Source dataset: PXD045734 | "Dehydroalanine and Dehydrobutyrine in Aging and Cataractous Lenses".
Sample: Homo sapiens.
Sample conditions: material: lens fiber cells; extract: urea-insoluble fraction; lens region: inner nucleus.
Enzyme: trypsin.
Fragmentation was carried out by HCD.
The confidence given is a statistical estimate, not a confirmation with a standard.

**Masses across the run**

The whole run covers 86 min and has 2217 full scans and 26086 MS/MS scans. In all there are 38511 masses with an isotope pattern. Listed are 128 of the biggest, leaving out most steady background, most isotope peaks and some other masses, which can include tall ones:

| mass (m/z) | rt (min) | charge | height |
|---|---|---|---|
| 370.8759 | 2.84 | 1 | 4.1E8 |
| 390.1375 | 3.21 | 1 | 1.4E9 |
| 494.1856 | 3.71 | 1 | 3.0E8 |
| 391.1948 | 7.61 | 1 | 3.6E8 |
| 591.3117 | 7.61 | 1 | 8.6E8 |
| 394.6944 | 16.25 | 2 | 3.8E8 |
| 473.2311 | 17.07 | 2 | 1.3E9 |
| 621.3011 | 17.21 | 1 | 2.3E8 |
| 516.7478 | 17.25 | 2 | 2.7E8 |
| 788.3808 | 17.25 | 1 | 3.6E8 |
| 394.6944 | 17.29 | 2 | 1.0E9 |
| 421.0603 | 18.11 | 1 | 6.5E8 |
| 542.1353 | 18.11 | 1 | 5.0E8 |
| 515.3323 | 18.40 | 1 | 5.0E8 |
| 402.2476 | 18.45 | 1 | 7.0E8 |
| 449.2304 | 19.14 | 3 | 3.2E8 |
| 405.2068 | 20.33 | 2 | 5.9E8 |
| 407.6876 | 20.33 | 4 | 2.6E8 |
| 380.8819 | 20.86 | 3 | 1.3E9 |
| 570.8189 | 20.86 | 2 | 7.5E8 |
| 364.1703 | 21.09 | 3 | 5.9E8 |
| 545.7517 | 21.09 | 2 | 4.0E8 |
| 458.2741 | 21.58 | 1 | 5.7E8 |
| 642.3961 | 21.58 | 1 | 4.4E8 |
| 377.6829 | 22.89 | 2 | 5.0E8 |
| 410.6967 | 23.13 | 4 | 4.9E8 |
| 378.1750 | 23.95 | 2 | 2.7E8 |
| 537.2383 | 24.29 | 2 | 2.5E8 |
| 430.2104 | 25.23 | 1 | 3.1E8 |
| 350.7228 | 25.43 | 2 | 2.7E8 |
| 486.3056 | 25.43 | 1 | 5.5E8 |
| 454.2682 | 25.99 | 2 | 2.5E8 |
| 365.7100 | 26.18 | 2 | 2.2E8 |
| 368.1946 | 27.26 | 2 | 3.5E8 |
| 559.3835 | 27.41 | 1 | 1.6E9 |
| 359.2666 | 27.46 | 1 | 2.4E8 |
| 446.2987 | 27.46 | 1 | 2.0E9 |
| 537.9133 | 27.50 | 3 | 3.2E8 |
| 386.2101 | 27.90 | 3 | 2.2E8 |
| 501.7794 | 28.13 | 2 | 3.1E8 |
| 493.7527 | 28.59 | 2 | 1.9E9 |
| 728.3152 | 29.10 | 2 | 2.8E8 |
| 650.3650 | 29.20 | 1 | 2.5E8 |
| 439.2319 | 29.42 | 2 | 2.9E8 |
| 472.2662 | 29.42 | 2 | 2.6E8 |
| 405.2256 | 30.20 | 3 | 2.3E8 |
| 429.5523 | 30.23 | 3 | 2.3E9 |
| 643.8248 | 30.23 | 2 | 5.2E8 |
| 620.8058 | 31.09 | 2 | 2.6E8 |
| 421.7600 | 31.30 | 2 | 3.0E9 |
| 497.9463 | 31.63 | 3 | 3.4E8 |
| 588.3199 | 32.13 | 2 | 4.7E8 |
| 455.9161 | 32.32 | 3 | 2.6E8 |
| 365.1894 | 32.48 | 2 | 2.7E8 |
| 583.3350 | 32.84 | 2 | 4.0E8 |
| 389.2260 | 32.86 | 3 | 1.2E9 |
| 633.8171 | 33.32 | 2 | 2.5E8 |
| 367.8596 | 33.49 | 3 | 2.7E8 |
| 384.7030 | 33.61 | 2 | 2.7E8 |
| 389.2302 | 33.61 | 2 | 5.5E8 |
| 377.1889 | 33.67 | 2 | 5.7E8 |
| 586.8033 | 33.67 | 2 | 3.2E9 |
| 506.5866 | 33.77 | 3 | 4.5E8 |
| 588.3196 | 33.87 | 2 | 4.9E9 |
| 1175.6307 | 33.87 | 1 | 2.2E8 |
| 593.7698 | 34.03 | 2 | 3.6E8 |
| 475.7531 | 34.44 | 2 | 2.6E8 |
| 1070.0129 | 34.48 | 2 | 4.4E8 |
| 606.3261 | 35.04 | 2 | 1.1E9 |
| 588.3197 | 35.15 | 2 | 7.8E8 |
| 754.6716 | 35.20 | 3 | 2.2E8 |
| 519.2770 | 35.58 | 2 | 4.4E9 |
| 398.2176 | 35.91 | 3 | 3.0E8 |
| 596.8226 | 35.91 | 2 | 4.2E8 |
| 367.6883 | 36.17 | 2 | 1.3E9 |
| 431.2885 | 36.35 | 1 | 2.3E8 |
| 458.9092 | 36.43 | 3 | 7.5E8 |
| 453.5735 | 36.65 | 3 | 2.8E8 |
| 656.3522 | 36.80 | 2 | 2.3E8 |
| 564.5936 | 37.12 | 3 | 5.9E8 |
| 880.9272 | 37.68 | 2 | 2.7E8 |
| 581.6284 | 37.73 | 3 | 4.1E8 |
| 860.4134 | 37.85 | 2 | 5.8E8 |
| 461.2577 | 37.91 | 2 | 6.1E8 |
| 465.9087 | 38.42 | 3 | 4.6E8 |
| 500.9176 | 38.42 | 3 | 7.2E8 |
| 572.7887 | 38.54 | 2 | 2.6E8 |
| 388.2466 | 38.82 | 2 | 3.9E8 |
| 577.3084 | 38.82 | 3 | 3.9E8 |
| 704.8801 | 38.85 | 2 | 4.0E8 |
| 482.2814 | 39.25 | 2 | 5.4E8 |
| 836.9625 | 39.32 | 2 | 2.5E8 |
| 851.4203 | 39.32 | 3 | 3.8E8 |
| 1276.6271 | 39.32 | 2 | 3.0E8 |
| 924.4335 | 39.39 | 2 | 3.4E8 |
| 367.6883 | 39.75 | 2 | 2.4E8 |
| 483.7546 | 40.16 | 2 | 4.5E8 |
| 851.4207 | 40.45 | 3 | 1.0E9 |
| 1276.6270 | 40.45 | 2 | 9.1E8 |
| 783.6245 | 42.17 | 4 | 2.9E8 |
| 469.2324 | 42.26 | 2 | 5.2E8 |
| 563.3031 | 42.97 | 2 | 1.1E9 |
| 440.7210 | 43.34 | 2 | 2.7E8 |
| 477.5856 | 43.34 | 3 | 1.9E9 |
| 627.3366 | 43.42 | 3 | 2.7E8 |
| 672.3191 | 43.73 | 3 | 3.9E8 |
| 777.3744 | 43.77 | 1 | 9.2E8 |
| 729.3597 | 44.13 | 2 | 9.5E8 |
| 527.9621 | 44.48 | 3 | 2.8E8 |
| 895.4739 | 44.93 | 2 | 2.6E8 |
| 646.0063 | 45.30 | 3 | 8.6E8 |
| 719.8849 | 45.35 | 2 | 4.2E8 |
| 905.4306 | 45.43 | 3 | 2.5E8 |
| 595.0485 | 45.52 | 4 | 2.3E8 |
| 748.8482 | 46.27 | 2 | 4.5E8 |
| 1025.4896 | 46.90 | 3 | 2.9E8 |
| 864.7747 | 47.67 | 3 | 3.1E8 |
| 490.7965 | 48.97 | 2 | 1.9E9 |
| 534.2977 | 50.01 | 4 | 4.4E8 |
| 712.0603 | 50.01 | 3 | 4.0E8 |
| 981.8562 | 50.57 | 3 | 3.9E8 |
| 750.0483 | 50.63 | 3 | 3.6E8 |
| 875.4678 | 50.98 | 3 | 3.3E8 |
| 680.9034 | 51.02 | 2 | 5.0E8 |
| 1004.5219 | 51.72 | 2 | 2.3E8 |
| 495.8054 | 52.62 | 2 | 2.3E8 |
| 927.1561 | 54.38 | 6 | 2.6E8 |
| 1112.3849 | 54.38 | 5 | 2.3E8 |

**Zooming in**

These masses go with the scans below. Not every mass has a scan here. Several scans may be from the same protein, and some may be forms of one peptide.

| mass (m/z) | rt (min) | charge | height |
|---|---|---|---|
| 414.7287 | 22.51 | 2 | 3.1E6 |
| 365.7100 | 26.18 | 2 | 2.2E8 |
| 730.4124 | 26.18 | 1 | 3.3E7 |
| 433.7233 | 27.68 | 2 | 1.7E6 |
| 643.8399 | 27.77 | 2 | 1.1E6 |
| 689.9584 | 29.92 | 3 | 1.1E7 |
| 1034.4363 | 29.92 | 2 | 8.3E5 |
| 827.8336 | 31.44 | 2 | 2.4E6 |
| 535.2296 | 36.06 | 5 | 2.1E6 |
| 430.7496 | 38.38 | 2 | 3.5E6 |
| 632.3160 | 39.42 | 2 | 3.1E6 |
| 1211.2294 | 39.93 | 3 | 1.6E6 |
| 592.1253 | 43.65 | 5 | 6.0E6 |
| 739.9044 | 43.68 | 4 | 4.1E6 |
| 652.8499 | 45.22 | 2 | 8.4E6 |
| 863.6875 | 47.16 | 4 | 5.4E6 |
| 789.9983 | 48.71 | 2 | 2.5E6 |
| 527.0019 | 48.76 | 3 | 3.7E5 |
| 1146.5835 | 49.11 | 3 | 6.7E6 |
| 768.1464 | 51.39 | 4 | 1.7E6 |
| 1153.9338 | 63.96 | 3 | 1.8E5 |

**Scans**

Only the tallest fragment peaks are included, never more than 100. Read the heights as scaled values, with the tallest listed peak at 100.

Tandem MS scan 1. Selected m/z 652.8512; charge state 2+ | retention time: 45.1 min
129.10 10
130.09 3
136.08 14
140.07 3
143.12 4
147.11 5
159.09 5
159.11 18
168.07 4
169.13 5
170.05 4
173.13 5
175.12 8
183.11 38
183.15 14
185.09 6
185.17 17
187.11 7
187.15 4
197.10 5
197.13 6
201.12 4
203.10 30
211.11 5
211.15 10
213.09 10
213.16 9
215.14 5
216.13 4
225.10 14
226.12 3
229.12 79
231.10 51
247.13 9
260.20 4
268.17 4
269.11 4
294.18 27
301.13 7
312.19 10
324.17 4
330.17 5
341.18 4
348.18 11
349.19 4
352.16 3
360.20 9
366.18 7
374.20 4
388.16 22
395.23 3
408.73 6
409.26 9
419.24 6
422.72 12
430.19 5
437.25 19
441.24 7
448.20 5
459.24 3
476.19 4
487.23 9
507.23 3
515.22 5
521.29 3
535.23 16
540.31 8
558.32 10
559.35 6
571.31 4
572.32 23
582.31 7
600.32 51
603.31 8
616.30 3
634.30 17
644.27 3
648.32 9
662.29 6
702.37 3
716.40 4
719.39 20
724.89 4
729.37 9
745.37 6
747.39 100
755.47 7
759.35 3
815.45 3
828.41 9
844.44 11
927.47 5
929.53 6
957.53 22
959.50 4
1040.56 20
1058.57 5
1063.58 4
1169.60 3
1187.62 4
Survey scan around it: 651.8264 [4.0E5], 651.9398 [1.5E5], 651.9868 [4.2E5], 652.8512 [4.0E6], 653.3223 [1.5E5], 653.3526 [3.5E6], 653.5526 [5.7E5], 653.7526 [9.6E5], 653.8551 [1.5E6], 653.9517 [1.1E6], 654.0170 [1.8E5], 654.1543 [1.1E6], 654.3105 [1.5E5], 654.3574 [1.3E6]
Fragment assignments: 247.13 (y2); 348.18 (y3); 558.32 (y5); 213.16 (b2); 437.25 (b4); 600.32 (b5); 747.39 (b6); 374.20 (b6^2+); 844.44 (b7); 422.72 (b7^2+); 957.53 (b8); 1058.57 (b9); 1187.62 (b10); 229.12 (y2-H2O); 330.17 (y3-H2O); 540.31 (y5-H2O); 419.24 (b4-H2O); 582.31 (b5-H2O); 729.37 (b6-H2O); 1040.56 (b9-H2O); 1169.60 (b10-H2O); 185.17 (a2); 572.32 (a5); 719.39 (a6); 929.53 (a8); 159.11 (int. VS-CO); 183.15 (int. PL-CO); 187.11 (int. VS); 187.15 (int. LT-CO); 197.10 (int. SH-CO); 197.13 (int. LT-H2O); 203.10 (int. TE-CO); 211.15 (int. PL); 213.09 (int. TE-H2O); 215.14 (int. LT); 225.10 (int. SH); 231.10 (int. TE); 294.18 (int. PLT-H2O); 301.13 (int. HY); 312.19 (int. PLT); 388.16 (int. SHY); 441.24 (int. PLTE); 448.20 (int. HYF); 487.23 (int. VSHY); 535.23 (int. SHYF); 136.08 (immonium Y)
Plausible peptides:
1. IVSHYFPLTEV: 99%

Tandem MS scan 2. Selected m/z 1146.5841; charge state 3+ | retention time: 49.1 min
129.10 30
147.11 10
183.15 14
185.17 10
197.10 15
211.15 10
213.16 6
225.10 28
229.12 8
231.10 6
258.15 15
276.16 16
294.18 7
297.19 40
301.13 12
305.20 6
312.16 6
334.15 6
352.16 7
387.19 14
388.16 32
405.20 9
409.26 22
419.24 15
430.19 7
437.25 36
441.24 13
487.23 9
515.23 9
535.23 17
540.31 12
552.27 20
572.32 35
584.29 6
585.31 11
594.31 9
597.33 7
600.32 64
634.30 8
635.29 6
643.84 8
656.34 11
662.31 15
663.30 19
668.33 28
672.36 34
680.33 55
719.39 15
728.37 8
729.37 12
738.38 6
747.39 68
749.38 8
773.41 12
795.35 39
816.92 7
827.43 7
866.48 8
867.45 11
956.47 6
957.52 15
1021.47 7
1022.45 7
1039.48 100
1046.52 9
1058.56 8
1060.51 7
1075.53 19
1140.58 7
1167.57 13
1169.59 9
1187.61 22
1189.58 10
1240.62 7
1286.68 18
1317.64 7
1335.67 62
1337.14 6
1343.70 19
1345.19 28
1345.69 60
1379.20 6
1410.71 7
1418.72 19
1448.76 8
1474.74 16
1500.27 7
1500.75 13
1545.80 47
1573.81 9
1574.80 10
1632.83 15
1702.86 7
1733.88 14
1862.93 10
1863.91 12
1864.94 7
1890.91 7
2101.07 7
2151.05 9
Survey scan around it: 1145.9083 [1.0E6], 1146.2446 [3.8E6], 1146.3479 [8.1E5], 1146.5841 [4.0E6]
Fragment assignments: 147.11 (y1); 276.16 (y2); 405.20 (y3); 552.27 (y4); 680.33 (y5); 795.35 (y6); 1039.48 (y8); 1167.57 (y9); 584.29 (y9^2+); 1335.67 (y11); 668.33 (y11^2+); 1448.76 (y12); 1545.80 (y13); 773.41 (y13^2+); 1632.83 (y14); 816.92 (y14^2+); 1733.88 (y15); 867.45 (y15^2+); 1862.93 (y16); 1075.53 (y19^2+); 1189.58 (y21^2+); 1345.19 (y24^2+); 1418.72 (y25^2+); 213.16 (b2); 437.25 (b4); 600.32 (b5); 747.39 (b6); 957.52 (b8); 1058.56 (b9); 1187.61 (b10); 594.31 (b10^2+); 1286.68 (b11); 643.84 (b11^2+); 1343.70 (b12); 672.36 (b12^2+); 1474.74 (b13); 1573.81 (b14); 1702.86 (b15); 2101.07 (b19); 129.10 (y1-H2O); 258.15 (y2-H2O); 387.19 (y3-H2O); 662.31 (y5-H2O); 663.30 (y5-NH3); 1021.47 (y8-H2O); 1022.45 (y8-NH3); 1317.64 (y11-H2O); 419.24 (b4-H2O); 729.37 (b6-H2O); 1169.59 (b10-H2O); 585.31 (b10-H2O^2+); 185.17 (a2); 409.26 (a4); 572.32 (a5); 719.39 (a6); 183.15 (int. PL-CO); 197.10 (int. SH-CO); 211.15 (int. PL); 225.10 (int. SH); 229.12 (int. EV); 231.10 (int. TE); 297.19 (int. PAK); 301.13 (int. HY); 388.16 (int. SHY); 441.24 (int. PLTE); 487.23 (int. VSHY); 535.23 (int. SHYF); 540.31 (int. PLTEV); 597.33 (int. PLTEVG); 635.29 (int. PFN(deam)QF); 656.34 (int. PAKPFN(deam)); 1345.69 (y24^2+ 13C); 1574.80 (b14 13C)
Plausible peptides:
1. IVSHYFPLTEVGMVETSPLPAKPFN(deam)QFEEK as its M+2 isotope: 90%

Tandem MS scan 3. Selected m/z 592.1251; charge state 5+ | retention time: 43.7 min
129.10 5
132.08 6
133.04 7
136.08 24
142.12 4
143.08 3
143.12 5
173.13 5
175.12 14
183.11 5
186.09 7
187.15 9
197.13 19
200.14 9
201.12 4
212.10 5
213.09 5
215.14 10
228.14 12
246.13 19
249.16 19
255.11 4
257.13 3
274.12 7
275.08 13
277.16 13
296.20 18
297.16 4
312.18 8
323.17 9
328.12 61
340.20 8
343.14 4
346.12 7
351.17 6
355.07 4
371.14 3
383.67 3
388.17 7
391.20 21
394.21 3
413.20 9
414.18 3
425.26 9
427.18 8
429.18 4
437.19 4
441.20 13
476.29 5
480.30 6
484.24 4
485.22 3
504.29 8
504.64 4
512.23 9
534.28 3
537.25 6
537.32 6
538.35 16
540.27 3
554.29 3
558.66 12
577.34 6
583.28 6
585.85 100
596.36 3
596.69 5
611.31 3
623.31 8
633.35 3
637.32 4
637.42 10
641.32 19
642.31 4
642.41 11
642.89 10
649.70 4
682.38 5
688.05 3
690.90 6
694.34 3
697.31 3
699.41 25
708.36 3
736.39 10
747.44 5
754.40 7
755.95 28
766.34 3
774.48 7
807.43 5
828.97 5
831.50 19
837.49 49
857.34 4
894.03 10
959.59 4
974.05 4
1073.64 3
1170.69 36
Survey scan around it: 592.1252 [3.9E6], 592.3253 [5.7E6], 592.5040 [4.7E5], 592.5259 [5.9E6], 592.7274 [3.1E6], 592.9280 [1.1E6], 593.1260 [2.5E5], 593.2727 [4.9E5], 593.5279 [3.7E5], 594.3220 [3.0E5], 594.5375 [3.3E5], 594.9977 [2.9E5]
Fragment assignments: 175.12 (y1); 312.18 (y2); 425.26 (y3); 538.35 (y4); 637.42 (y5); 774.48 (y6); 831.50 (y7); 959.59 (y8); 480.30 (y8^2+); 1073.64 (y9); 537.32 (y9^2+); 1170.69 (y10); 585.85 (y10^2+); 699.41 (y12^2+); 755.95 (y13^2+); 837.49 (y14^2+); 558.66 (y14^3+); 894.03 (y15^2+); 596.36 (y15^3+); 974.05 (y16^2+); 649.70 (y16^3+); 215.14 (b2); 641.32 (b6); 754.40 (b7); 577.34 (y10-NH3^2+); 690.90 (y12-NH3^2+); 747.44 (y13-NH3^2+); 828.97 (y14-NH3^2+); 197.13 (b2-H2O); 296.20 (b3-H2O); 623.31 (b6-H2O); 736.39 (b7-H2O); 807.43 (b8-H2O); 187.15 (a2); 143.08 (int. AA); 173.13 (int. TV-CO); 183.11 (int. TV-H2O); 186.09 (int. AN); 200.14 (int. LN-CO); 201.12 (int. TV); 212.10 (int. PN); 213.09 (int. PD); 228.14 (int. LN); 246.13 (int. C(cam)I-CO); 249.16 (int. IY-CO); 257.13 (int. AAN); 274.12 (int. C(cam)I); 275.08 (int. NC(cam)); 277.16 (int. IY); 328.12 (int. PDD); 340.20 (int. PNK); 346.12 (int. ANC(cam)); 388.17 (int. NC(cam)I); 391.20 (int. YLN); 413.20 (int. TVPD); 427.18 (int. VPDD); 437.19 (int. C(cam)IY); 441.20 (int. PDDI); 534.28 (int. PNKGH); 583.28 (int. PDDIAA); 633.35 (int. PNKGHV); 133.04 (immonium C(cam)); 136.08 (immonium Y); 596.69 (y15^3+ 13C)
Plausible peptides:
1. LTVPDDIAANC(cam)IYLNIPNKGHVLLHR: 99%

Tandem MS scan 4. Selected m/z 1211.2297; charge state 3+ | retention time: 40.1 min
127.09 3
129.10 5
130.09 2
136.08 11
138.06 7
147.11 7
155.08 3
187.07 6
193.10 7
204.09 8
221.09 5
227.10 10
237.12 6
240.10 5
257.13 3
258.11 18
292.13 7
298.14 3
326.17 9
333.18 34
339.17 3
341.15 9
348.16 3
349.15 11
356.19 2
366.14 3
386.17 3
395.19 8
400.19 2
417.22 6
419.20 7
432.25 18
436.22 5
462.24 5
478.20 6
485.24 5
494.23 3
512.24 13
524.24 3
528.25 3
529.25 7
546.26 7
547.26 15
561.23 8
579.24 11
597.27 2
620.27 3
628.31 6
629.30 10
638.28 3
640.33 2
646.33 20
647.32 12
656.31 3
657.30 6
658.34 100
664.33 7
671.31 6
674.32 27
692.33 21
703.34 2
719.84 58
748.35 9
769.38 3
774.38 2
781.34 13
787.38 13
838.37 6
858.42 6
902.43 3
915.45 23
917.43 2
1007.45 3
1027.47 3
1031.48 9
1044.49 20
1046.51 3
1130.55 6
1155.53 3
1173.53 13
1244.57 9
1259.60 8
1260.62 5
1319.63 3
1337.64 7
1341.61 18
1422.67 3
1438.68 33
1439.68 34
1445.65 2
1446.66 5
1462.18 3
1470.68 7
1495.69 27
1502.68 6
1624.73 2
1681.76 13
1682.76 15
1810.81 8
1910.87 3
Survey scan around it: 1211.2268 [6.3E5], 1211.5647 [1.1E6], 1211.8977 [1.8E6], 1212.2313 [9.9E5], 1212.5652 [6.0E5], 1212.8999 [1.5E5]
Fragment assignments: 147.11 (y1); 333.18 (y3); 432.25 (y4); 658.34 (y6); 787.38 (y7); 858.42 (y8); 915.45 (y9); 1044.49 (y10); 1173.53 (y11); 1244.57 (y12); 1341.61 (y13); 671.31 (y13^2+); 1438.68 (y14); 719.84 (y14^2+); 1495.69 (y15); 748.35 (y15^2+); 1624.73 (y16); 1681.76 (y17); 1810.81 (y18); 1470.68 (y29^2+); 221.09 (b2); 349.15 (b3); 478.20 (b4); 579.24 (b5); 692.33 (b6); 1337.64 (b12); 129.10 (y1-H2O); 130.09 (y1-NH3); 640.33 (y6-H2O); 769.38 (y7-H2O); 1027.47 (y10-NH3); 1155.53 (y11-H2O); 1462.18 (y29-NH3^2+); 561.23 (b5-H2O); 674.32 (b6-H2O); 1319.63 (b12-H2O); 193.10 (a2); 664.33 (a6); 127.09 (int. GP-CO); 155.08 (int. GP); 187.07 (int. EG); 227.10 (int. EP); 240.10 (int. QE-H2O); 257.13 (int. GAQ); 258.11 (int. QE); 292.13 (int. YQ); 298.14 (int. PAE); 326.17 (int. PEV); 341.15 (int. GEGP); 348.16 (int. PSY); 356.19 (int. AQVG); 386.17 (int. GAQE); 395.19 (int. PPAE); 419.20 (int. PSYA); 462.24 (int. YAQV); 512.24 (int. PEVGE); 524.24 (int. PPAEE); 646.33 (int. PSYAQV); 136.08 (immonium Y); 1439.68 (y14 13C); 1682.76 (y17 13C)
Plausible peptides:
1. GYQETLPSYAQVGAQEVEGEGPPAEEGAEPEVGEK: 99%

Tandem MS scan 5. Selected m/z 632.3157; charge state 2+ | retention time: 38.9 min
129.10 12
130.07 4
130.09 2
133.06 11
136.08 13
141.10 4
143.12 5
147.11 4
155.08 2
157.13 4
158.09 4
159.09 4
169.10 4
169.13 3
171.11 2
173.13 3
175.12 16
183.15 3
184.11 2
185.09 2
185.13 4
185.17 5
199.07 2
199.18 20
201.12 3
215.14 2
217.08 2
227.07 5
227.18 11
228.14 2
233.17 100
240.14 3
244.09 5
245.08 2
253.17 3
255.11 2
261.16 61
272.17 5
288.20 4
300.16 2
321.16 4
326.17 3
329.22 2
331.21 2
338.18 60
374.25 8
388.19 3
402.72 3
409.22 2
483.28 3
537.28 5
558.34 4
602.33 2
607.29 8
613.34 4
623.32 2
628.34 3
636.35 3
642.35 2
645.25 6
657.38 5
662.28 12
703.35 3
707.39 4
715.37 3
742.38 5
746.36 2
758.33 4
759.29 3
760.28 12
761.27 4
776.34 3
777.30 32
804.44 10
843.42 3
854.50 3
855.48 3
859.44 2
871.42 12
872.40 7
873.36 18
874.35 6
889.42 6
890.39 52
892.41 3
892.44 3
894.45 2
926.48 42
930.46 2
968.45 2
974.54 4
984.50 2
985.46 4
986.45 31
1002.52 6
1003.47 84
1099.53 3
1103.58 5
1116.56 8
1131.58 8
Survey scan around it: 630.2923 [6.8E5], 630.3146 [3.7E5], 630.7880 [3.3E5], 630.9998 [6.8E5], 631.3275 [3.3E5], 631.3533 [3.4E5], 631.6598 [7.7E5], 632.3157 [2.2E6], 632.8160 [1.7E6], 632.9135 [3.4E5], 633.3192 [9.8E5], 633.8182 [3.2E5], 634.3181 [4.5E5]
Fragment assignments: no ion series assigned
Plausible peptides: none found

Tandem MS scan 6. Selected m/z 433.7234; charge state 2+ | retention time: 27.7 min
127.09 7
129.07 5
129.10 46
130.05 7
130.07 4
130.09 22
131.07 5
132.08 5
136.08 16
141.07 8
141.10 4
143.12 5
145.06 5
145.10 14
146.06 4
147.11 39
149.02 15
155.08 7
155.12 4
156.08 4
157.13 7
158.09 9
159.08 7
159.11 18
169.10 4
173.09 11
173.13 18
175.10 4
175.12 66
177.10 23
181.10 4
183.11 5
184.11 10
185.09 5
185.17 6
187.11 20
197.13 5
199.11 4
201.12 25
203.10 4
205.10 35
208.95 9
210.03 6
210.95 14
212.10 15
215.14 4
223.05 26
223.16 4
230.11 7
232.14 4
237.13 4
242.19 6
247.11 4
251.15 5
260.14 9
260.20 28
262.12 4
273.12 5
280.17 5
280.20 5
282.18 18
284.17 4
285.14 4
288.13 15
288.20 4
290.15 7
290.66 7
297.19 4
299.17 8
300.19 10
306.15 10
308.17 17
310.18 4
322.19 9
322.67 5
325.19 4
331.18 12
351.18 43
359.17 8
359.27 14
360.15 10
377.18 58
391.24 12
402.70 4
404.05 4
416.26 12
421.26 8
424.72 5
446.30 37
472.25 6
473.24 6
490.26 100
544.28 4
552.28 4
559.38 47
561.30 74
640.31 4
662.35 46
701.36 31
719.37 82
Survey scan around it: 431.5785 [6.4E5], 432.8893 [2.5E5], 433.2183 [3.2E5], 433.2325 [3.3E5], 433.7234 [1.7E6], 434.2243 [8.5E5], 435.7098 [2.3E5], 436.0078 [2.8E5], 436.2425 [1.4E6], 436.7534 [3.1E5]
Fragment assignments: 175.12 (y1); 290.15 (y2); 561.30 (y5); 662.35 (y6); 719.37 (y7); 205.10 (b2); 306.15 (b3); 377.18 (b4); 490.26 (b5); 158.09 (y1-NH3); 273.12 (y2-NH3); 360.15 (y3-NH3); 473.24 (y4-NH3); 544.28 (y5-NH3); 322.67 (y6-H2O^2+); 701.36 (y7-H2O); 351.18 (y7-H2O^2+); 288.13 (b3-H2O); 359.17 (b4-H2O); 472.25 (b5-H2O); 177.10 (a2); 424.72 (parent-H2O^2+); 141.07 (int. GT-H2O); 145.10 (int. TA-CO); 155.08 (int. TA-H2O); 159.08 (int. GT); 173.09 (int. TA); 173.13 (int. LS-CO); 183.11 (int. LS-H2O); 201.12 (int. LS); 212.10 (int. GTA-H2O); 230.11 (int. GTA)
Plausible peptides:
1. FGTALSN(deam)R: 99%

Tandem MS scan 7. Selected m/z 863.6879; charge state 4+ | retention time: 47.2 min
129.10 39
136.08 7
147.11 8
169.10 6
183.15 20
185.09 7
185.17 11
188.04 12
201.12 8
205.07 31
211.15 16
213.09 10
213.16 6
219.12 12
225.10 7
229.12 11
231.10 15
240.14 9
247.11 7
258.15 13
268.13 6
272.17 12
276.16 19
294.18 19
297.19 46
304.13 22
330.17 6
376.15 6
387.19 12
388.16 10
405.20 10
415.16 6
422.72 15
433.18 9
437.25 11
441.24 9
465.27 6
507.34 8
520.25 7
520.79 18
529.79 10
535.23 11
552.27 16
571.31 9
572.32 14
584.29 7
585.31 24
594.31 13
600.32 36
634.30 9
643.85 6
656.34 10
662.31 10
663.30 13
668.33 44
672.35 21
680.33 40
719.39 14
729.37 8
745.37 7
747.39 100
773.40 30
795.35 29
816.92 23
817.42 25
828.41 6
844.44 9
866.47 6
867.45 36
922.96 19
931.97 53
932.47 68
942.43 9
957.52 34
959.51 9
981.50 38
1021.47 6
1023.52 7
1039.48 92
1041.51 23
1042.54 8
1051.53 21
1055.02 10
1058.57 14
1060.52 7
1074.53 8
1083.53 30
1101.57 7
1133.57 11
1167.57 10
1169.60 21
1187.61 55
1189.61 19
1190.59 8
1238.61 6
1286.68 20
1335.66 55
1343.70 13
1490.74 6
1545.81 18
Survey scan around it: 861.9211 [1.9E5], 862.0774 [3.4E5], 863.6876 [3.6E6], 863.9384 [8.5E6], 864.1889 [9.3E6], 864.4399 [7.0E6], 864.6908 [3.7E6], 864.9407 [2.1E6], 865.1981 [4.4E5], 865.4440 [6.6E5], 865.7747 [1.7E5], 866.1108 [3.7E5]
Relative to scan 1, this peptide measures about 2147.03 Da heavier. Shared peaks include scan 1's b4, b5, b6, b7, b7^2+, b8, b9 and b10.
Fragment assignments: 147.11 (y1); 276.16 (y2); 405.20 (y3); 552.27 (y4); 680.33 (y5); 795.35 (y6); 1039.48 (y8); 520.25 (y8^2+); 1167.57 (y9); 584.29 (y9^2+); 1238.61 (y10); 1335.66 (y11); 668.33 (y11^2+); 1545.81 (y13); 773.40 (y13^2+); 816.92 (y14^2+); 867.45 (y15^2+); 931.97 (y16^2+); 981.50 (y17^2+); 1055.02 (y18^2+); 1083.53 (y19^2+); 213.16 (b2); 437.25 (b4); 600.32 (b5); 747.39 (b6); 844.44 (b7); 422.72 (b7^2+); 957.52 (b8); 1058.57 (b9); 529.79 (b9^2+); 1187.61 (b10); 594.31 (b10^2+); 1286.68 (b11); 643.85 (b11^2+); 1343.70 (b12); 672.35 (b12^2+); 1490.74 (b13); 129.10 (y1-H2O); 258.15 (y2-H2O); 387.19 (y3-H2O); 663.30 (y5-NH3); 1021.47 (y8-H2O); 922.96 (y16-H2O^2+); 1051.53 (y19-CH4SO^2+); 1074.53 (y19-H2O^2+); 729.37 (b6-H2O); 520.79 (b9-H2O^2+); 1169.60 (b10-H2O); 585.31 (b10-H2O^2+); 185.17 (a2); 572.32 (a5); 719.39 (a6); 169.10 (int. PA); 183.15 (int. PL-CO); 185.09 (int. SP); 201.12 (int. EV-CO); 205.07 (int. GM(ox)); 211.15 (int. PL); 213.09 (int. TE-H2O); 219.12 (int. M(ox)V-CO); 225.10 (int. SH); 229.12 (int. EV); 231.10 (int. TE); 247.11 (int. M(ox)V); 297.19 (int. PAK); 304.13 (int. VGM(ox)); 330.17 (int. TEV); 376.15 (int. M(ox)VE); 433.18 (int. EVGM(ox)); 441.24 (int. PLTE); 535.23 (int. SHYF); 656.34 (int. PAKPFN(deam)); 136.08 (immonium Y); 817.42 (y14^2+ 13C); 932.47 (y16^2+ 13C)
Plausible peptides:
1. IVSHYFPLTEVGM(ox)VETSPLPAKPFN(deam)QFEEK: 98%

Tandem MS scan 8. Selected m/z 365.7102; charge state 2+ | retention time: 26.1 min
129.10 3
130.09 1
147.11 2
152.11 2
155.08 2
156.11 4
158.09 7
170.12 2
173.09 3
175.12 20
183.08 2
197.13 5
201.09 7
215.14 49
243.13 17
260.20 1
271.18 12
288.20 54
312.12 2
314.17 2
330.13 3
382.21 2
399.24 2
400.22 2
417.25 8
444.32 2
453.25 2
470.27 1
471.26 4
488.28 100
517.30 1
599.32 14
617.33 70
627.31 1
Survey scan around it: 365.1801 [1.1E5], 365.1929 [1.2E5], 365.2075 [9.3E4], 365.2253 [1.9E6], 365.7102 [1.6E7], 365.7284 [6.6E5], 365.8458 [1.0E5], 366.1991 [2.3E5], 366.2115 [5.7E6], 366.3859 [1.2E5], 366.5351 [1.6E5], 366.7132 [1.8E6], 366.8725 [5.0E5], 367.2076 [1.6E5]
Fragment assignments: 147.11 (y1); 417.25 (y4); 488.28 (y5); 617.33 (y6); 243.13 (b2); 314.17 (b3); 129.10 (y1-H2O); 130.09 (y1-NH3); 399.24 (y4-H2O); 400.22 (y4-NH3); 471.26 (y5-NH3); 599.32 (y6-H2O); 215.14 (a2); 173.09 (int. EA-CO); 183.08 (int. EA-H2O); 201.09 (int. EA)
Plausible peptides:
1. LEAGNVK: 98%

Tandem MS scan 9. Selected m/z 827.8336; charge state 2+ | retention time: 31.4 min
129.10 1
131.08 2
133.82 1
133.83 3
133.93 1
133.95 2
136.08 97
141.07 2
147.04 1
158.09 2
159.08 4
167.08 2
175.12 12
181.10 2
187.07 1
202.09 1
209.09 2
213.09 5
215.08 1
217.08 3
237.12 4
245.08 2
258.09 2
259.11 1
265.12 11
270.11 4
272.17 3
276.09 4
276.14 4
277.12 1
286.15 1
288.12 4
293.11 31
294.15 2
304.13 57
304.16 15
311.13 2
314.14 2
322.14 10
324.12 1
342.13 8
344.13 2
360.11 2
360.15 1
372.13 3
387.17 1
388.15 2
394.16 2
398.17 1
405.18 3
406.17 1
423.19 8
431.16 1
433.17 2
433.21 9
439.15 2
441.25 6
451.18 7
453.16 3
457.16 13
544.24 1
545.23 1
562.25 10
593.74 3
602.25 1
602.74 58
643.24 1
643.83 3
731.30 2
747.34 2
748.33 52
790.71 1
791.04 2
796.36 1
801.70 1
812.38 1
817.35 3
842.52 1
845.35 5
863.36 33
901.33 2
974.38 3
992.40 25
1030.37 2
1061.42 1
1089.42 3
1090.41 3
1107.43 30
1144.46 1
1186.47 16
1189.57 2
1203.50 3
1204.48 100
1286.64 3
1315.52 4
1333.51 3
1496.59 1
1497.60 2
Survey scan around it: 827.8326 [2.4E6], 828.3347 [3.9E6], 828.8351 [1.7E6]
Fragment assignments: 175.12 (y1); 304.16 (y2); 433.21 (y3); 562.25 (y4); 748.33 (y5); 863.36 (y6); 992.40 (y7); 1107.43 (y8); 1204.48 (y9); 602.74 (y9^2+); 1333.51 (y10); 1496.59 (y11); 159.08 (b2); 322.14 (b3); 451.18 (b4); 158.09 (y1-NH3); 286.15 (y2-H2O); 544.24 (y4-H2O); 545.23 (y4-NH3); 731.30 (y5-NH3); 845.35 (y6-H2O); 974.38 (y7-H2O); 1089.42 (y8-H2O); 1090.41 (y8-NH3); 1186.47 (y9-H2O); 593.74 (y9-H2O^2+); 1315.52 (y10-H2O); 141.07 (b2-H2O); 304.13 (b3-H2O); 131.08 (a2); 294.15 (a3); 423.19 (a4); 213.09 (int. PD); 217.08 (int. DE-CO); 237.12 (int. TY-CO); 245.08 (int. DE); 265.12 (int. TY); 293.11 (int. YE); 324.12 (int. EPD-H2O); 342.13 (int. EPD); 360.11 (int. DED); 394.16 (int. TYE); 431.16 (int. EDW); 457.16 (int. PDED); 643.24 (int. PDEDW); 136.08 (immonium Y); 1497.60 (y11 13C)
Plausible peptides:
1. GTYEPDEDWEEQ(deam)R: 99%

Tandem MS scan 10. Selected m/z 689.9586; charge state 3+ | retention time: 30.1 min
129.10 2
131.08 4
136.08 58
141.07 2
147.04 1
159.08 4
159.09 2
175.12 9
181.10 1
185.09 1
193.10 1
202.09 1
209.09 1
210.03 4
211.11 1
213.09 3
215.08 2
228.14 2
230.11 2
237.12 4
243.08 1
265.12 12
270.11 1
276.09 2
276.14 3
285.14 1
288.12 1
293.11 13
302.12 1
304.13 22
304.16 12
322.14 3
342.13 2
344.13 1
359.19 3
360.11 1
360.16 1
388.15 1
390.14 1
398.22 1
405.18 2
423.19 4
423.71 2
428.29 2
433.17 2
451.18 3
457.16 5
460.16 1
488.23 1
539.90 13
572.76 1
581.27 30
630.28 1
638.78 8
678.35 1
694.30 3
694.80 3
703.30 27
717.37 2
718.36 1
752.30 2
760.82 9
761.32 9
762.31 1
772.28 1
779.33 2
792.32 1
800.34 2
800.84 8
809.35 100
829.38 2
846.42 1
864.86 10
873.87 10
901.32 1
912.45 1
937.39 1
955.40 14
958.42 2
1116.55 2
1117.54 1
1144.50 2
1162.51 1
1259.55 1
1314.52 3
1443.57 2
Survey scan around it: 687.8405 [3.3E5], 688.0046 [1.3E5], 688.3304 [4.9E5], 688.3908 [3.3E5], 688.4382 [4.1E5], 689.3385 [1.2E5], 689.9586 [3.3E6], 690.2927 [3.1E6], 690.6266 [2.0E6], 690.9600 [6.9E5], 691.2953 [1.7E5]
Against scan 9, the neutral mass is about 413.20 Da heavier. Shared peaks include scan 9's b2, b3, b4 and y1. Shifted by that mass, divided by the ion's charge: that scan's y3 to 846.42 (y6 here), y9^2+ to 809.35 (y12^2+ here).
Fragment assignments: 175.12 (y1); 304.16 (y2); 359.19 (y5^2+); 846.42 (y6); 423.71 (y6^2+); 488.23 (y7^2+); 581.27 (y8^2+); 638.78 (y9^2+); 703.30 (y10^2+); 760.82 (y11^2+); 809.35 (y12^2+); 873.87 (y13^2+); 955.40 (y14^2+); 159.08 (b2); 322.14 (b3); 451.18 (b4); 829.38 (y6-NH3); 958.42 (y7-NH3); 1144.50 (y8-NH3); 572.76 (y8-NH3^2+); 694.30 (y10-H2O^2+); 752.30 (y11-NH3^2+); 800.34 (y12-H2O^2+); 800.84 (y12-NH3^2+); 864.86 (y13-H2O^2+); 141.07 (b2-H2O); 304.13 (b3-H2O); 433.17 (b4-H2O); 131.08 (a2); 423.19 (a4); 185.09 (int. PD-CO); 213.09 (int. PD); 237.12 (int. TY-CO); 265.12 (int. TY); 293.11 (int. YE); 302.12 (int. DW); 342.13 (int. EPD); 360.11 (int. DED); 457.16 (int. PDED); 772.28 (int. PDEDWE); 136.08 (immonium Y); 159.09 (immonium W); 694.80 (y10-H2O^2+ 13C); 761.32 (y11^2+ 13C)
Plausible peptides:
1. GTYEPDEDWEEQREER: 99%

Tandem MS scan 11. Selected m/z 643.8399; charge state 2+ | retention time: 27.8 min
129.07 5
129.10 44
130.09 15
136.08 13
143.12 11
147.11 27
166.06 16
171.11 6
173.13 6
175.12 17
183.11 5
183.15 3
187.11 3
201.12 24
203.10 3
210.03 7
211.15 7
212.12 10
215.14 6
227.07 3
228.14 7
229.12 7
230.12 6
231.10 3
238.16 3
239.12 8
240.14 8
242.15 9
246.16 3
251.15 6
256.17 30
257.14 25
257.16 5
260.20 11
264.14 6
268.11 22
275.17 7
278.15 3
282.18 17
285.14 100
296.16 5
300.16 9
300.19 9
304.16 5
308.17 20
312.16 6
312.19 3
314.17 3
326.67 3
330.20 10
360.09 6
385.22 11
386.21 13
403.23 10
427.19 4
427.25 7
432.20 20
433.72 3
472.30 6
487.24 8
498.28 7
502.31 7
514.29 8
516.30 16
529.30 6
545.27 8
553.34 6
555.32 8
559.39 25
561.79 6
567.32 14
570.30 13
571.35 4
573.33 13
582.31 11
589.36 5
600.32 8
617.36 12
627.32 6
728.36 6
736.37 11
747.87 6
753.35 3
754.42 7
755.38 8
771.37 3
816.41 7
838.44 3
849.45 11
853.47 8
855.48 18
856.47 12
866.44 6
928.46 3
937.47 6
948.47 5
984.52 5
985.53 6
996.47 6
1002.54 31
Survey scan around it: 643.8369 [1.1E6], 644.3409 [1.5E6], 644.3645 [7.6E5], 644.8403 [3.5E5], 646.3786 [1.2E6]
Fragment assignments: 147.11 (y1); 275.17 (y2); 403.23 (y3); 617.36 (y5); 754.42 (y6); 855.48 (y7); 1002.54 (y8); 570.30 (y9^2+); 285.14 (b2); 432.20 (b3); 771.37 (b6); 129.10 (y1-H2O); 130.09 (y1-NH3); 257.16 (y2-H2O); 385.22 (y3-H2O); 838.44 (y7-NH3); 984.52 (y8-H2O); 561.79 (y9-NH3^2+); 753.35 (b6-H2O); 866.44 (b7-H2O); 433.72 (b7-H2O^2+); 257.14 (a2)
Plausible peptides:
1. FHFTHTIQQK: 99%

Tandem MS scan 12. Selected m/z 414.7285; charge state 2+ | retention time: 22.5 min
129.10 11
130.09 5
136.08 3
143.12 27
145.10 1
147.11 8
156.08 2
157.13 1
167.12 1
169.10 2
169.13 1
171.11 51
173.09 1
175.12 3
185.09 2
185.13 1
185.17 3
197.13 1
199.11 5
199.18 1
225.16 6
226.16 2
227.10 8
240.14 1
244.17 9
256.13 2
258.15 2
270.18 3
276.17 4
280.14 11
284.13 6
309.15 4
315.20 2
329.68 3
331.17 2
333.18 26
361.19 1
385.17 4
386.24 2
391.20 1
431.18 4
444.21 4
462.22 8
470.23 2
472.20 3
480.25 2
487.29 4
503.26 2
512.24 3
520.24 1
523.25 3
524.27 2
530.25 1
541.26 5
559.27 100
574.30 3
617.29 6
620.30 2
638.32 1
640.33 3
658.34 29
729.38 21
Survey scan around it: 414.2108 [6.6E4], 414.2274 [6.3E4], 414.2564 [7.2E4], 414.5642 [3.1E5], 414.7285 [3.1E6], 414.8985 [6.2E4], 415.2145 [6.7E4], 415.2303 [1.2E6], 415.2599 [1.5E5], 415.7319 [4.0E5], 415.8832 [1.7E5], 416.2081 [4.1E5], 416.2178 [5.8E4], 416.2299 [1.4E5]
Fragment assignments: 147.11 (y1); 333.18 (y3); 462.22 (y4); 559.27 (y5); 280.14 (y5^2+); 658.34 (y6); 329.68 (y6^2+); 729.38 (y7); 171.11 (b2); 270.18 (b3); 129.10 (y1-H2O); 130.09 (y1-NH3); 258.15 (y2-H2O); 444.21 (y4-H2O); 541.26 (y5-H2O); 640.33 (y6-H2O); 143.12 (a2); 169.13 (int. VP-CO); 197.13 (int. VP); 199.11 (int. PE-CO); 227.10 (int. PE); 284.13 (int. PEG)
Plausible peptides:
1. VAVPEGEK: 99%

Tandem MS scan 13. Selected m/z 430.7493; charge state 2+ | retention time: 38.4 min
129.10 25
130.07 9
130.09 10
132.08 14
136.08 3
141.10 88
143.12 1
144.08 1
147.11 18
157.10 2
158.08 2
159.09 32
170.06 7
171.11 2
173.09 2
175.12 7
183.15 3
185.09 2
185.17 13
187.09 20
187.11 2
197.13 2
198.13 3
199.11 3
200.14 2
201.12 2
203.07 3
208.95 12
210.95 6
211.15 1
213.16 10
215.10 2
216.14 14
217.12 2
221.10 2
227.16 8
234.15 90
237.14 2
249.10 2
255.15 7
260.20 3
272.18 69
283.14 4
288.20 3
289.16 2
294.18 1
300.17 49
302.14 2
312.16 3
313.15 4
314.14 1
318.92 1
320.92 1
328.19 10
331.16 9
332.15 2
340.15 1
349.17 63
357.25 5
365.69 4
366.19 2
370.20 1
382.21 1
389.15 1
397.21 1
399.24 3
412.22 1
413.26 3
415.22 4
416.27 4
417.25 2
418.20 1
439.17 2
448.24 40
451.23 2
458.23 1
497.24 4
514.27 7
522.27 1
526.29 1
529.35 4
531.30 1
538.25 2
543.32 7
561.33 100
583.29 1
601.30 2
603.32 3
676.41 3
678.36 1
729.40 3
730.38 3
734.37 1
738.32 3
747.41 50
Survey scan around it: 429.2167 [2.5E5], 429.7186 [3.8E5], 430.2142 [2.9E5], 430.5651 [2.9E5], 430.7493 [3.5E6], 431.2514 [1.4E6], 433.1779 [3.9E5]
Fragment assignments: 147.11 (y1); 234.15 (y2); 349.17 (y3); 448.24 (y4); 561.33 (y5); 747.41 (y6); 300.17 (b2); 413.26 (b3); 129.10 (y1-H2O); 130.09 (y1-NH3); 216.14 (y2-H2O); 217.12 (y2-NH3); 331.16 (y3-H2O); 332.15 (y3-NH3); 543.32 (y5-H2O); 729.40 (y6-H2O); 730.38 (y6-NH3); 365.69 (y6-NH3^2+); 272.18 (a2); 185.17 (int. LV-CO); 187.11 (int. VD-CO); 203.07 (int. DS); 213.16 (int. LV); 215.10 (int. VD); 302.14 (int. VDS); 328.19 (int. LVD); 399.24 (int. WLV); 415.22 (int. LVDS); 514.27 (int. WLVD); 159.09 (immonium W)
Plausible peptides:
1. IWLVDSK: 99%

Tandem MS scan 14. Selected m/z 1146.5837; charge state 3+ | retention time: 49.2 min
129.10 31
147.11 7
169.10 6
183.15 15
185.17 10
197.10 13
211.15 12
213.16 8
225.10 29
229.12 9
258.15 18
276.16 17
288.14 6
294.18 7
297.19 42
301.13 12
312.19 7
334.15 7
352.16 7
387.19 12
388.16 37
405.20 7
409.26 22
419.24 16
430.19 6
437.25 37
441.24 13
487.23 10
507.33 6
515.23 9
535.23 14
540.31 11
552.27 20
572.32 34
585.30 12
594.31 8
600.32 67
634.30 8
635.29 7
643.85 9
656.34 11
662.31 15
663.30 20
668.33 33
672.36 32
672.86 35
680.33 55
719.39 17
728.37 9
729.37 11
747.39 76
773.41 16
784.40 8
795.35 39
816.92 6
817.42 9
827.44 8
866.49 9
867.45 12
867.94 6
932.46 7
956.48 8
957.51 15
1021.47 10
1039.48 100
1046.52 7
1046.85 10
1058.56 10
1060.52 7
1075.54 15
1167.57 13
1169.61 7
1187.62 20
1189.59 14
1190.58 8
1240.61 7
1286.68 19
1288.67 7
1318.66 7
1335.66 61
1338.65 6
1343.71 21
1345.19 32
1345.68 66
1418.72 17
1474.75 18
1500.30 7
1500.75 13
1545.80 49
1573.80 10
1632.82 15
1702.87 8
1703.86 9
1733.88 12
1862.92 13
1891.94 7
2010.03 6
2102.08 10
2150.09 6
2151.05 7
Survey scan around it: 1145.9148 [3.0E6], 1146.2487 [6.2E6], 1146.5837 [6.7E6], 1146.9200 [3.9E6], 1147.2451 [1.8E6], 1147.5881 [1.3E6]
Fragment assignments: 147.11 (y1); 276.16 (y2); 405.20 (y3); 552.27 (y4); 680.33 (y5); 795.35 (y6); 1039.48 (y8); 1167.57 (y9); 1335.66 (y11); 668.33 (y11^2+); 1545.80 (y13); 773.41 (y13^2+); 1632.82 (y14); 816.92 (y14^2+); 1733.88 (y15); 867.45 (y15^2+); 1862.92 (y16); 2150.09 (y19); 1075.54 (y19^2+); 1189.59 (y21^2+); 1345.19 (y24^2+); 1418.72 (y25^2+); 213.16 (b2); 437.25 (b4); 600.32 (b5); 747.39 (b6); 957.51 (b8); 1058.56 (b9); 1187.62 (b10); 594.31 (b10^2+); 1286.68 (b11); 643.85 (b11^2+); 1343.71 (b12); 672.36 (b12^2+); 1474.75 (b13); 1573.80 (b14); 1702.87 (b15); 129.10 (y1-H2O); 258.15 (y2-H2O); 387.19 (y3-H2O); 662.31 (y5-H2O); 663.30 (y5-NH3); 1021.47 (y8-H2O); 1318.66 (y11-NH3); 419.24 (b4-H2O); 729.37 (b6-H2O); 1169.61 (b10-H2O); 585.30 (b10-H2O^2+); 185.17 (a2); 409.26 (a4); 572.32 (a5); 719.39 (a6); 169.10 (int. PA); 183.15 (int. PL-CO); 197.10 (int. SH-CO); 211.15 (int. PL); 225.10 (int. SH); 229.12 (int. EV); 288.14 (int. VGM); 294.18 (int. PLT-H2O); 297.19 (int. PAK); 301.13 (int. HY); 312.19 (int. PLT); 388.16 (int. SHY); 441.24 (int. PLTE); 487.23 (int. VSHY); 507.33 (int. PLPAK); 535.23 (int. SHYF); 540.31 (int. PLTEV); 656.34 (int. PAKPFN(deam)); 672.86 (b12^2+ 13C); 817.42 (y14^2+ 13C); 1345.68 (y24^2+ 13C)
Plausible peptides:
1. IVSHYFPLTEVGMVETSPLPAKPFN(deam)QFEEK as its M+2 isotope: 90%

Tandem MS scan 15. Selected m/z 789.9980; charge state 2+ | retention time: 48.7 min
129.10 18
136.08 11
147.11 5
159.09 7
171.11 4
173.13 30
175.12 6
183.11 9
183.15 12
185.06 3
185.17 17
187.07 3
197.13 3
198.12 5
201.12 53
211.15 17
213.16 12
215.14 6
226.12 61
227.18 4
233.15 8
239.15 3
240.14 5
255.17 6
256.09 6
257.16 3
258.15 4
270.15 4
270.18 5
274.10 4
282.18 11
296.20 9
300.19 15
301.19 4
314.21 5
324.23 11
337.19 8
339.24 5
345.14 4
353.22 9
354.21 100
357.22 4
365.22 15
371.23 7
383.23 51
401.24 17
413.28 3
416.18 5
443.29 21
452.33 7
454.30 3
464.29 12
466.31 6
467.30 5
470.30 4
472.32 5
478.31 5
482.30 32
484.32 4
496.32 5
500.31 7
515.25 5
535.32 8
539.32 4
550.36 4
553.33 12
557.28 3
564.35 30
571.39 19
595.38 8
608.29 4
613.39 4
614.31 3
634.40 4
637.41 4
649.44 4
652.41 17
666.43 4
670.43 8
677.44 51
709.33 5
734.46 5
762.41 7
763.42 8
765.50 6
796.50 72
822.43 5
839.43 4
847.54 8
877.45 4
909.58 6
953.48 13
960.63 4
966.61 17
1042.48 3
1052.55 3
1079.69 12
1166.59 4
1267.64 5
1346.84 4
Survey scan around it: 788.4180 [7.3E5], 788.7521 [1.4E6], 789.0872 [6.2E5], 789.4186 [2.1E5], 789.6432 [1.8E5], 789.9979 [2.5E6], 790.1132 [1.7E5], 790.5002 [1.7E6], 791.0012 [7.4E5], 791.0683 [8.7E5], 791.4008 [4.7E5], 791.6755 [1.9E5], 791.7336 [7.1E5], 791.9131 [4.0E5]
Fragment assignments: 233.15 (y2); 443.29 (y4); 571.39 (y5); 796.50 (y7); 909.58 (y8); 966.61 (y9); 1079.69 (y10); 201.12 (b2); 300.19 (b3); 401.24 (b4); 500.31 (b5); 613.39 (b6); 1346.84 (b13); 215.14 (y2-H2O); 183.11 (b2-H2O); 282.18 (b3-H2O); 383.23 (b4-H2O); 482.30 (b5-H2O); 595.38 (b6-H2O); 652.41 (b7-H2O); 765.50 (b8-H2O); 173.13 (a2); 472.32 (a5); 270.18 (int. VLG); 296.20 (int. LVT-H2O); 314.21 (int. LVT); 324.23 (int. PII); 339.24 (int. KPI); 354.21 (int. PQK); 371.23 (int. TVLG); 413.28 (int. LVTV); 467.30 (int. IPQK); 564.35 (int. PQKPI); 677.44 (int. PQKPII)
Plausible peptides:
1. SLVTVLGIPQKPIIT: 99%

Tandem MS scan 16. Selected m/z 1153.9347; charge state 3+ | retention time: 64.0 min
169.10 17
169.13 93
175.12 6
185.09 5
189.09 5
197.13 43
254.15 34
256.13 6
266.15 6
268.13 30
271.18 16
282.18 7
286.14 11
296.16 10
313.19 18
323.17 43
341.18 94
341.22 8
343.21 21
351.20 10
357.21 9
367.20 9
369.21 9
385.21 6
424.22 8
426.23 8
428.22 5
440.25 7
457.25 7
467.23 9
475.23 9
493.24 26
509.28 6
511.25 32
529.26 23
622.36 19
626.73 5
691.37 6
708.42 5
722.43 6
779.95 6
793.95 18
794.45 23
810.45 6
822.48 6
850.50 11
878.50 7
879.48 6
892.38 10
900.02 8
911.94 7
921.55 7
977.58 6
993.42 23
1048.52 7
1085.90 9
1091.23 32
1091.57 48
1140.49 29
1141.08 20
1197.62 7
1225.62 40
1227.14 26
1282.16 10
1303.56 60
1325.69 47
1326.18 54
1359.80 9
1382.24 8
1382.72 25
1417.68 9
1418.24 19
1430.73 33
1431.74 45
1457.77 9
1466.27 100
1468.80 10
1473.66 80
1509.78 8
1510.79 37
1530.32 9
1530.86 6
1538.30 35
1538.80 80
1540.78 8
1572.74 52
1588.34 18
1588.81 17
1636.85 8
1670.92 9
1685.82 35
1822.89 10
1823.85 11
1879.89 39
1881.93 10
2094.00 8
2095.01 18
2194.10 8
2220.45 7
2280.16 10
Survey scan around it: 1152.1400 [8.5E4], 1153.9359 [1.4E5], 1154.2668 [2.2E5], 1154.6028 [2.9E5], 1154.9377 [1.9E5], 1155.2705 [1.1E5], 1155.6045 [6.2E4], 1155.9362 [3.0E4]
Fragment assignments: 175.12 (y1); 343.21 (y3); 457.25 (y4); 892.38 (y8); 993.42 (y9); 1140.49 (y10); 1303.56 (y11); 1473.66 (y13); 1572.74 (y14); 1685.82 (y15); 1822.89 (y16); 911.94 (y16^2+); 1879.89 (y17); 2094.00 (y19); 2280.16 (y21); 1225.62 (y23^2+); 1282.16 (y24^2+); 1325.69 (y25^2+); 1382.24 (y26^2+); 1466.27 (y28^2+); 1509.78 (y29^2+); 1538.30 (y30^2+); 189.09 (b2); 286.14 (b3); 385.21 (b4); 529.26 (b6); 810.45 (b9); 1457.77 (y28-NH3^2+); 268.13 (b3-H2O); 367.20 (b4-H2O); 424.22 (b5-H2O); 511.25 (b6-H2O); 879.48 (b10-H2O); 357.21 (a4); 254.15 (int. PVG); 256.13 (int. SPA); 282.18 (int. PAL); 341.18 (int. SPVG); 369.21 (int. SPAL); 509.28 (int. PVGSPA); 1538.80 (y30^2+ 13C); 2095.01 (y19 13C)
Plausible peptides:
1. TSPVGSPALSIGLSVTLGHLVGIYFTGC(cam)SMNPAR: 99%

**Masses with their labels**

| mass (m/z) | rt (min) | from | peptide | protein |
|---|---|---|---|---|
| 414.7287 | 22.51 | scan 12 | VAVPEGEK | GJA8 |
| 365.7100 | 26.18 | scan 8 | LEAGNVK | FBN1 |
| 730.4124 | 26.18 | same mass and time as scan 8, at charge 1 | LEAGNVK | FBN1 |
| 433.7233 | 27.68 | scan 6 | FGTALSN(deam)R | NFASC |
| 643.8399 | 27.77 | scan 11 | FHFTHTIQQK | NFASC |
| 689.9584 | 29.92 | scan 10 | GTYEPDEDWEEQREER | AQP5 |
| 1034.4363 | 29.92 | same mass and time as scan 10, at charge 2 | GTYEPDEDWEEQREER | AQP5 |
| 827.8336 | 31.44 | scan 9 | GTYEPDEDWEEQ(deam)R | AQP5 |
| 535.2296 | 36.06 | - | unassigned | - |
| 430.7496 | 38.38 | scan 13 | IWLVDSK | ME1 |
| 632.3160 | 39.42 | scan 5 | unassigned | - |
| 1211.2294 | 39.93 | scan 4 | GYQETLPSYAQVGAQEVEGEGPPAEEGAEPEVGEK | GJA8 |
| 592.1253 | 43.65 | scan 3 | LTVPDDIAANC(cam)IYLNIPNKGHVLLHR | DDAH1 |
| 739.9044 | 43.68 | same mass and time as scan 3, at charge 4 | LTVPDDIAANC(cam)IYLNIPNKGHVLLHR | DDAH1 |
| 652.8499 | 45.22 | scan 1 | IVSHYFPLTEV | GJA8 |
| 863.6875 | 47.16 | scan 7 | IVSHYFPLTEVGM(ox)VETSPLPAKPFN(deam)QFEEK | GJA8 |
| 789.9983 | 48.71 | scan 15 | SLVTVLGIPQKPIIT | CADM3 |
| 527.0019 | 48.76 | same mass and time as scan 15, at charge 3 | SLVTVLGIPQKPIIT | CADM3 |
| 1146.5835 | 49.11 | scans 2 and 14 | IVSHYFPLTEVGMVETSPLPAKPFN(deam)QFEEK as its M+2 isotope | GJA8 |
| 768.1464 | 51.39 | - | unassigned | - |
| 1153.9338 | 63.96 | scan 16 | TSPVGSPALSIGLSVTLGHLVGIYFTGC(cam)SMNPAR | AQP5 |

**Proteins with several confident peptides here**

- Scans 1, 2, 4, 7, 12 and 14: 4 peptides of Gap junction alpha-8 protein (GJA8, P48165). These scans cover residues 274-303, 315-349 and 364-371 of its 433 residues.
- Scans 6 and 11: 2 peptides of Neurofascin (NFASC, O94856). These scans cover residues 124-131 and 217-226 of its 1347 residues.
- Scans 9, 10 and 16: 3 peptides of Aquaporin-5 (AQP5, P55064). These scans cover residues 155-188 and 241-256 of its 265 residues.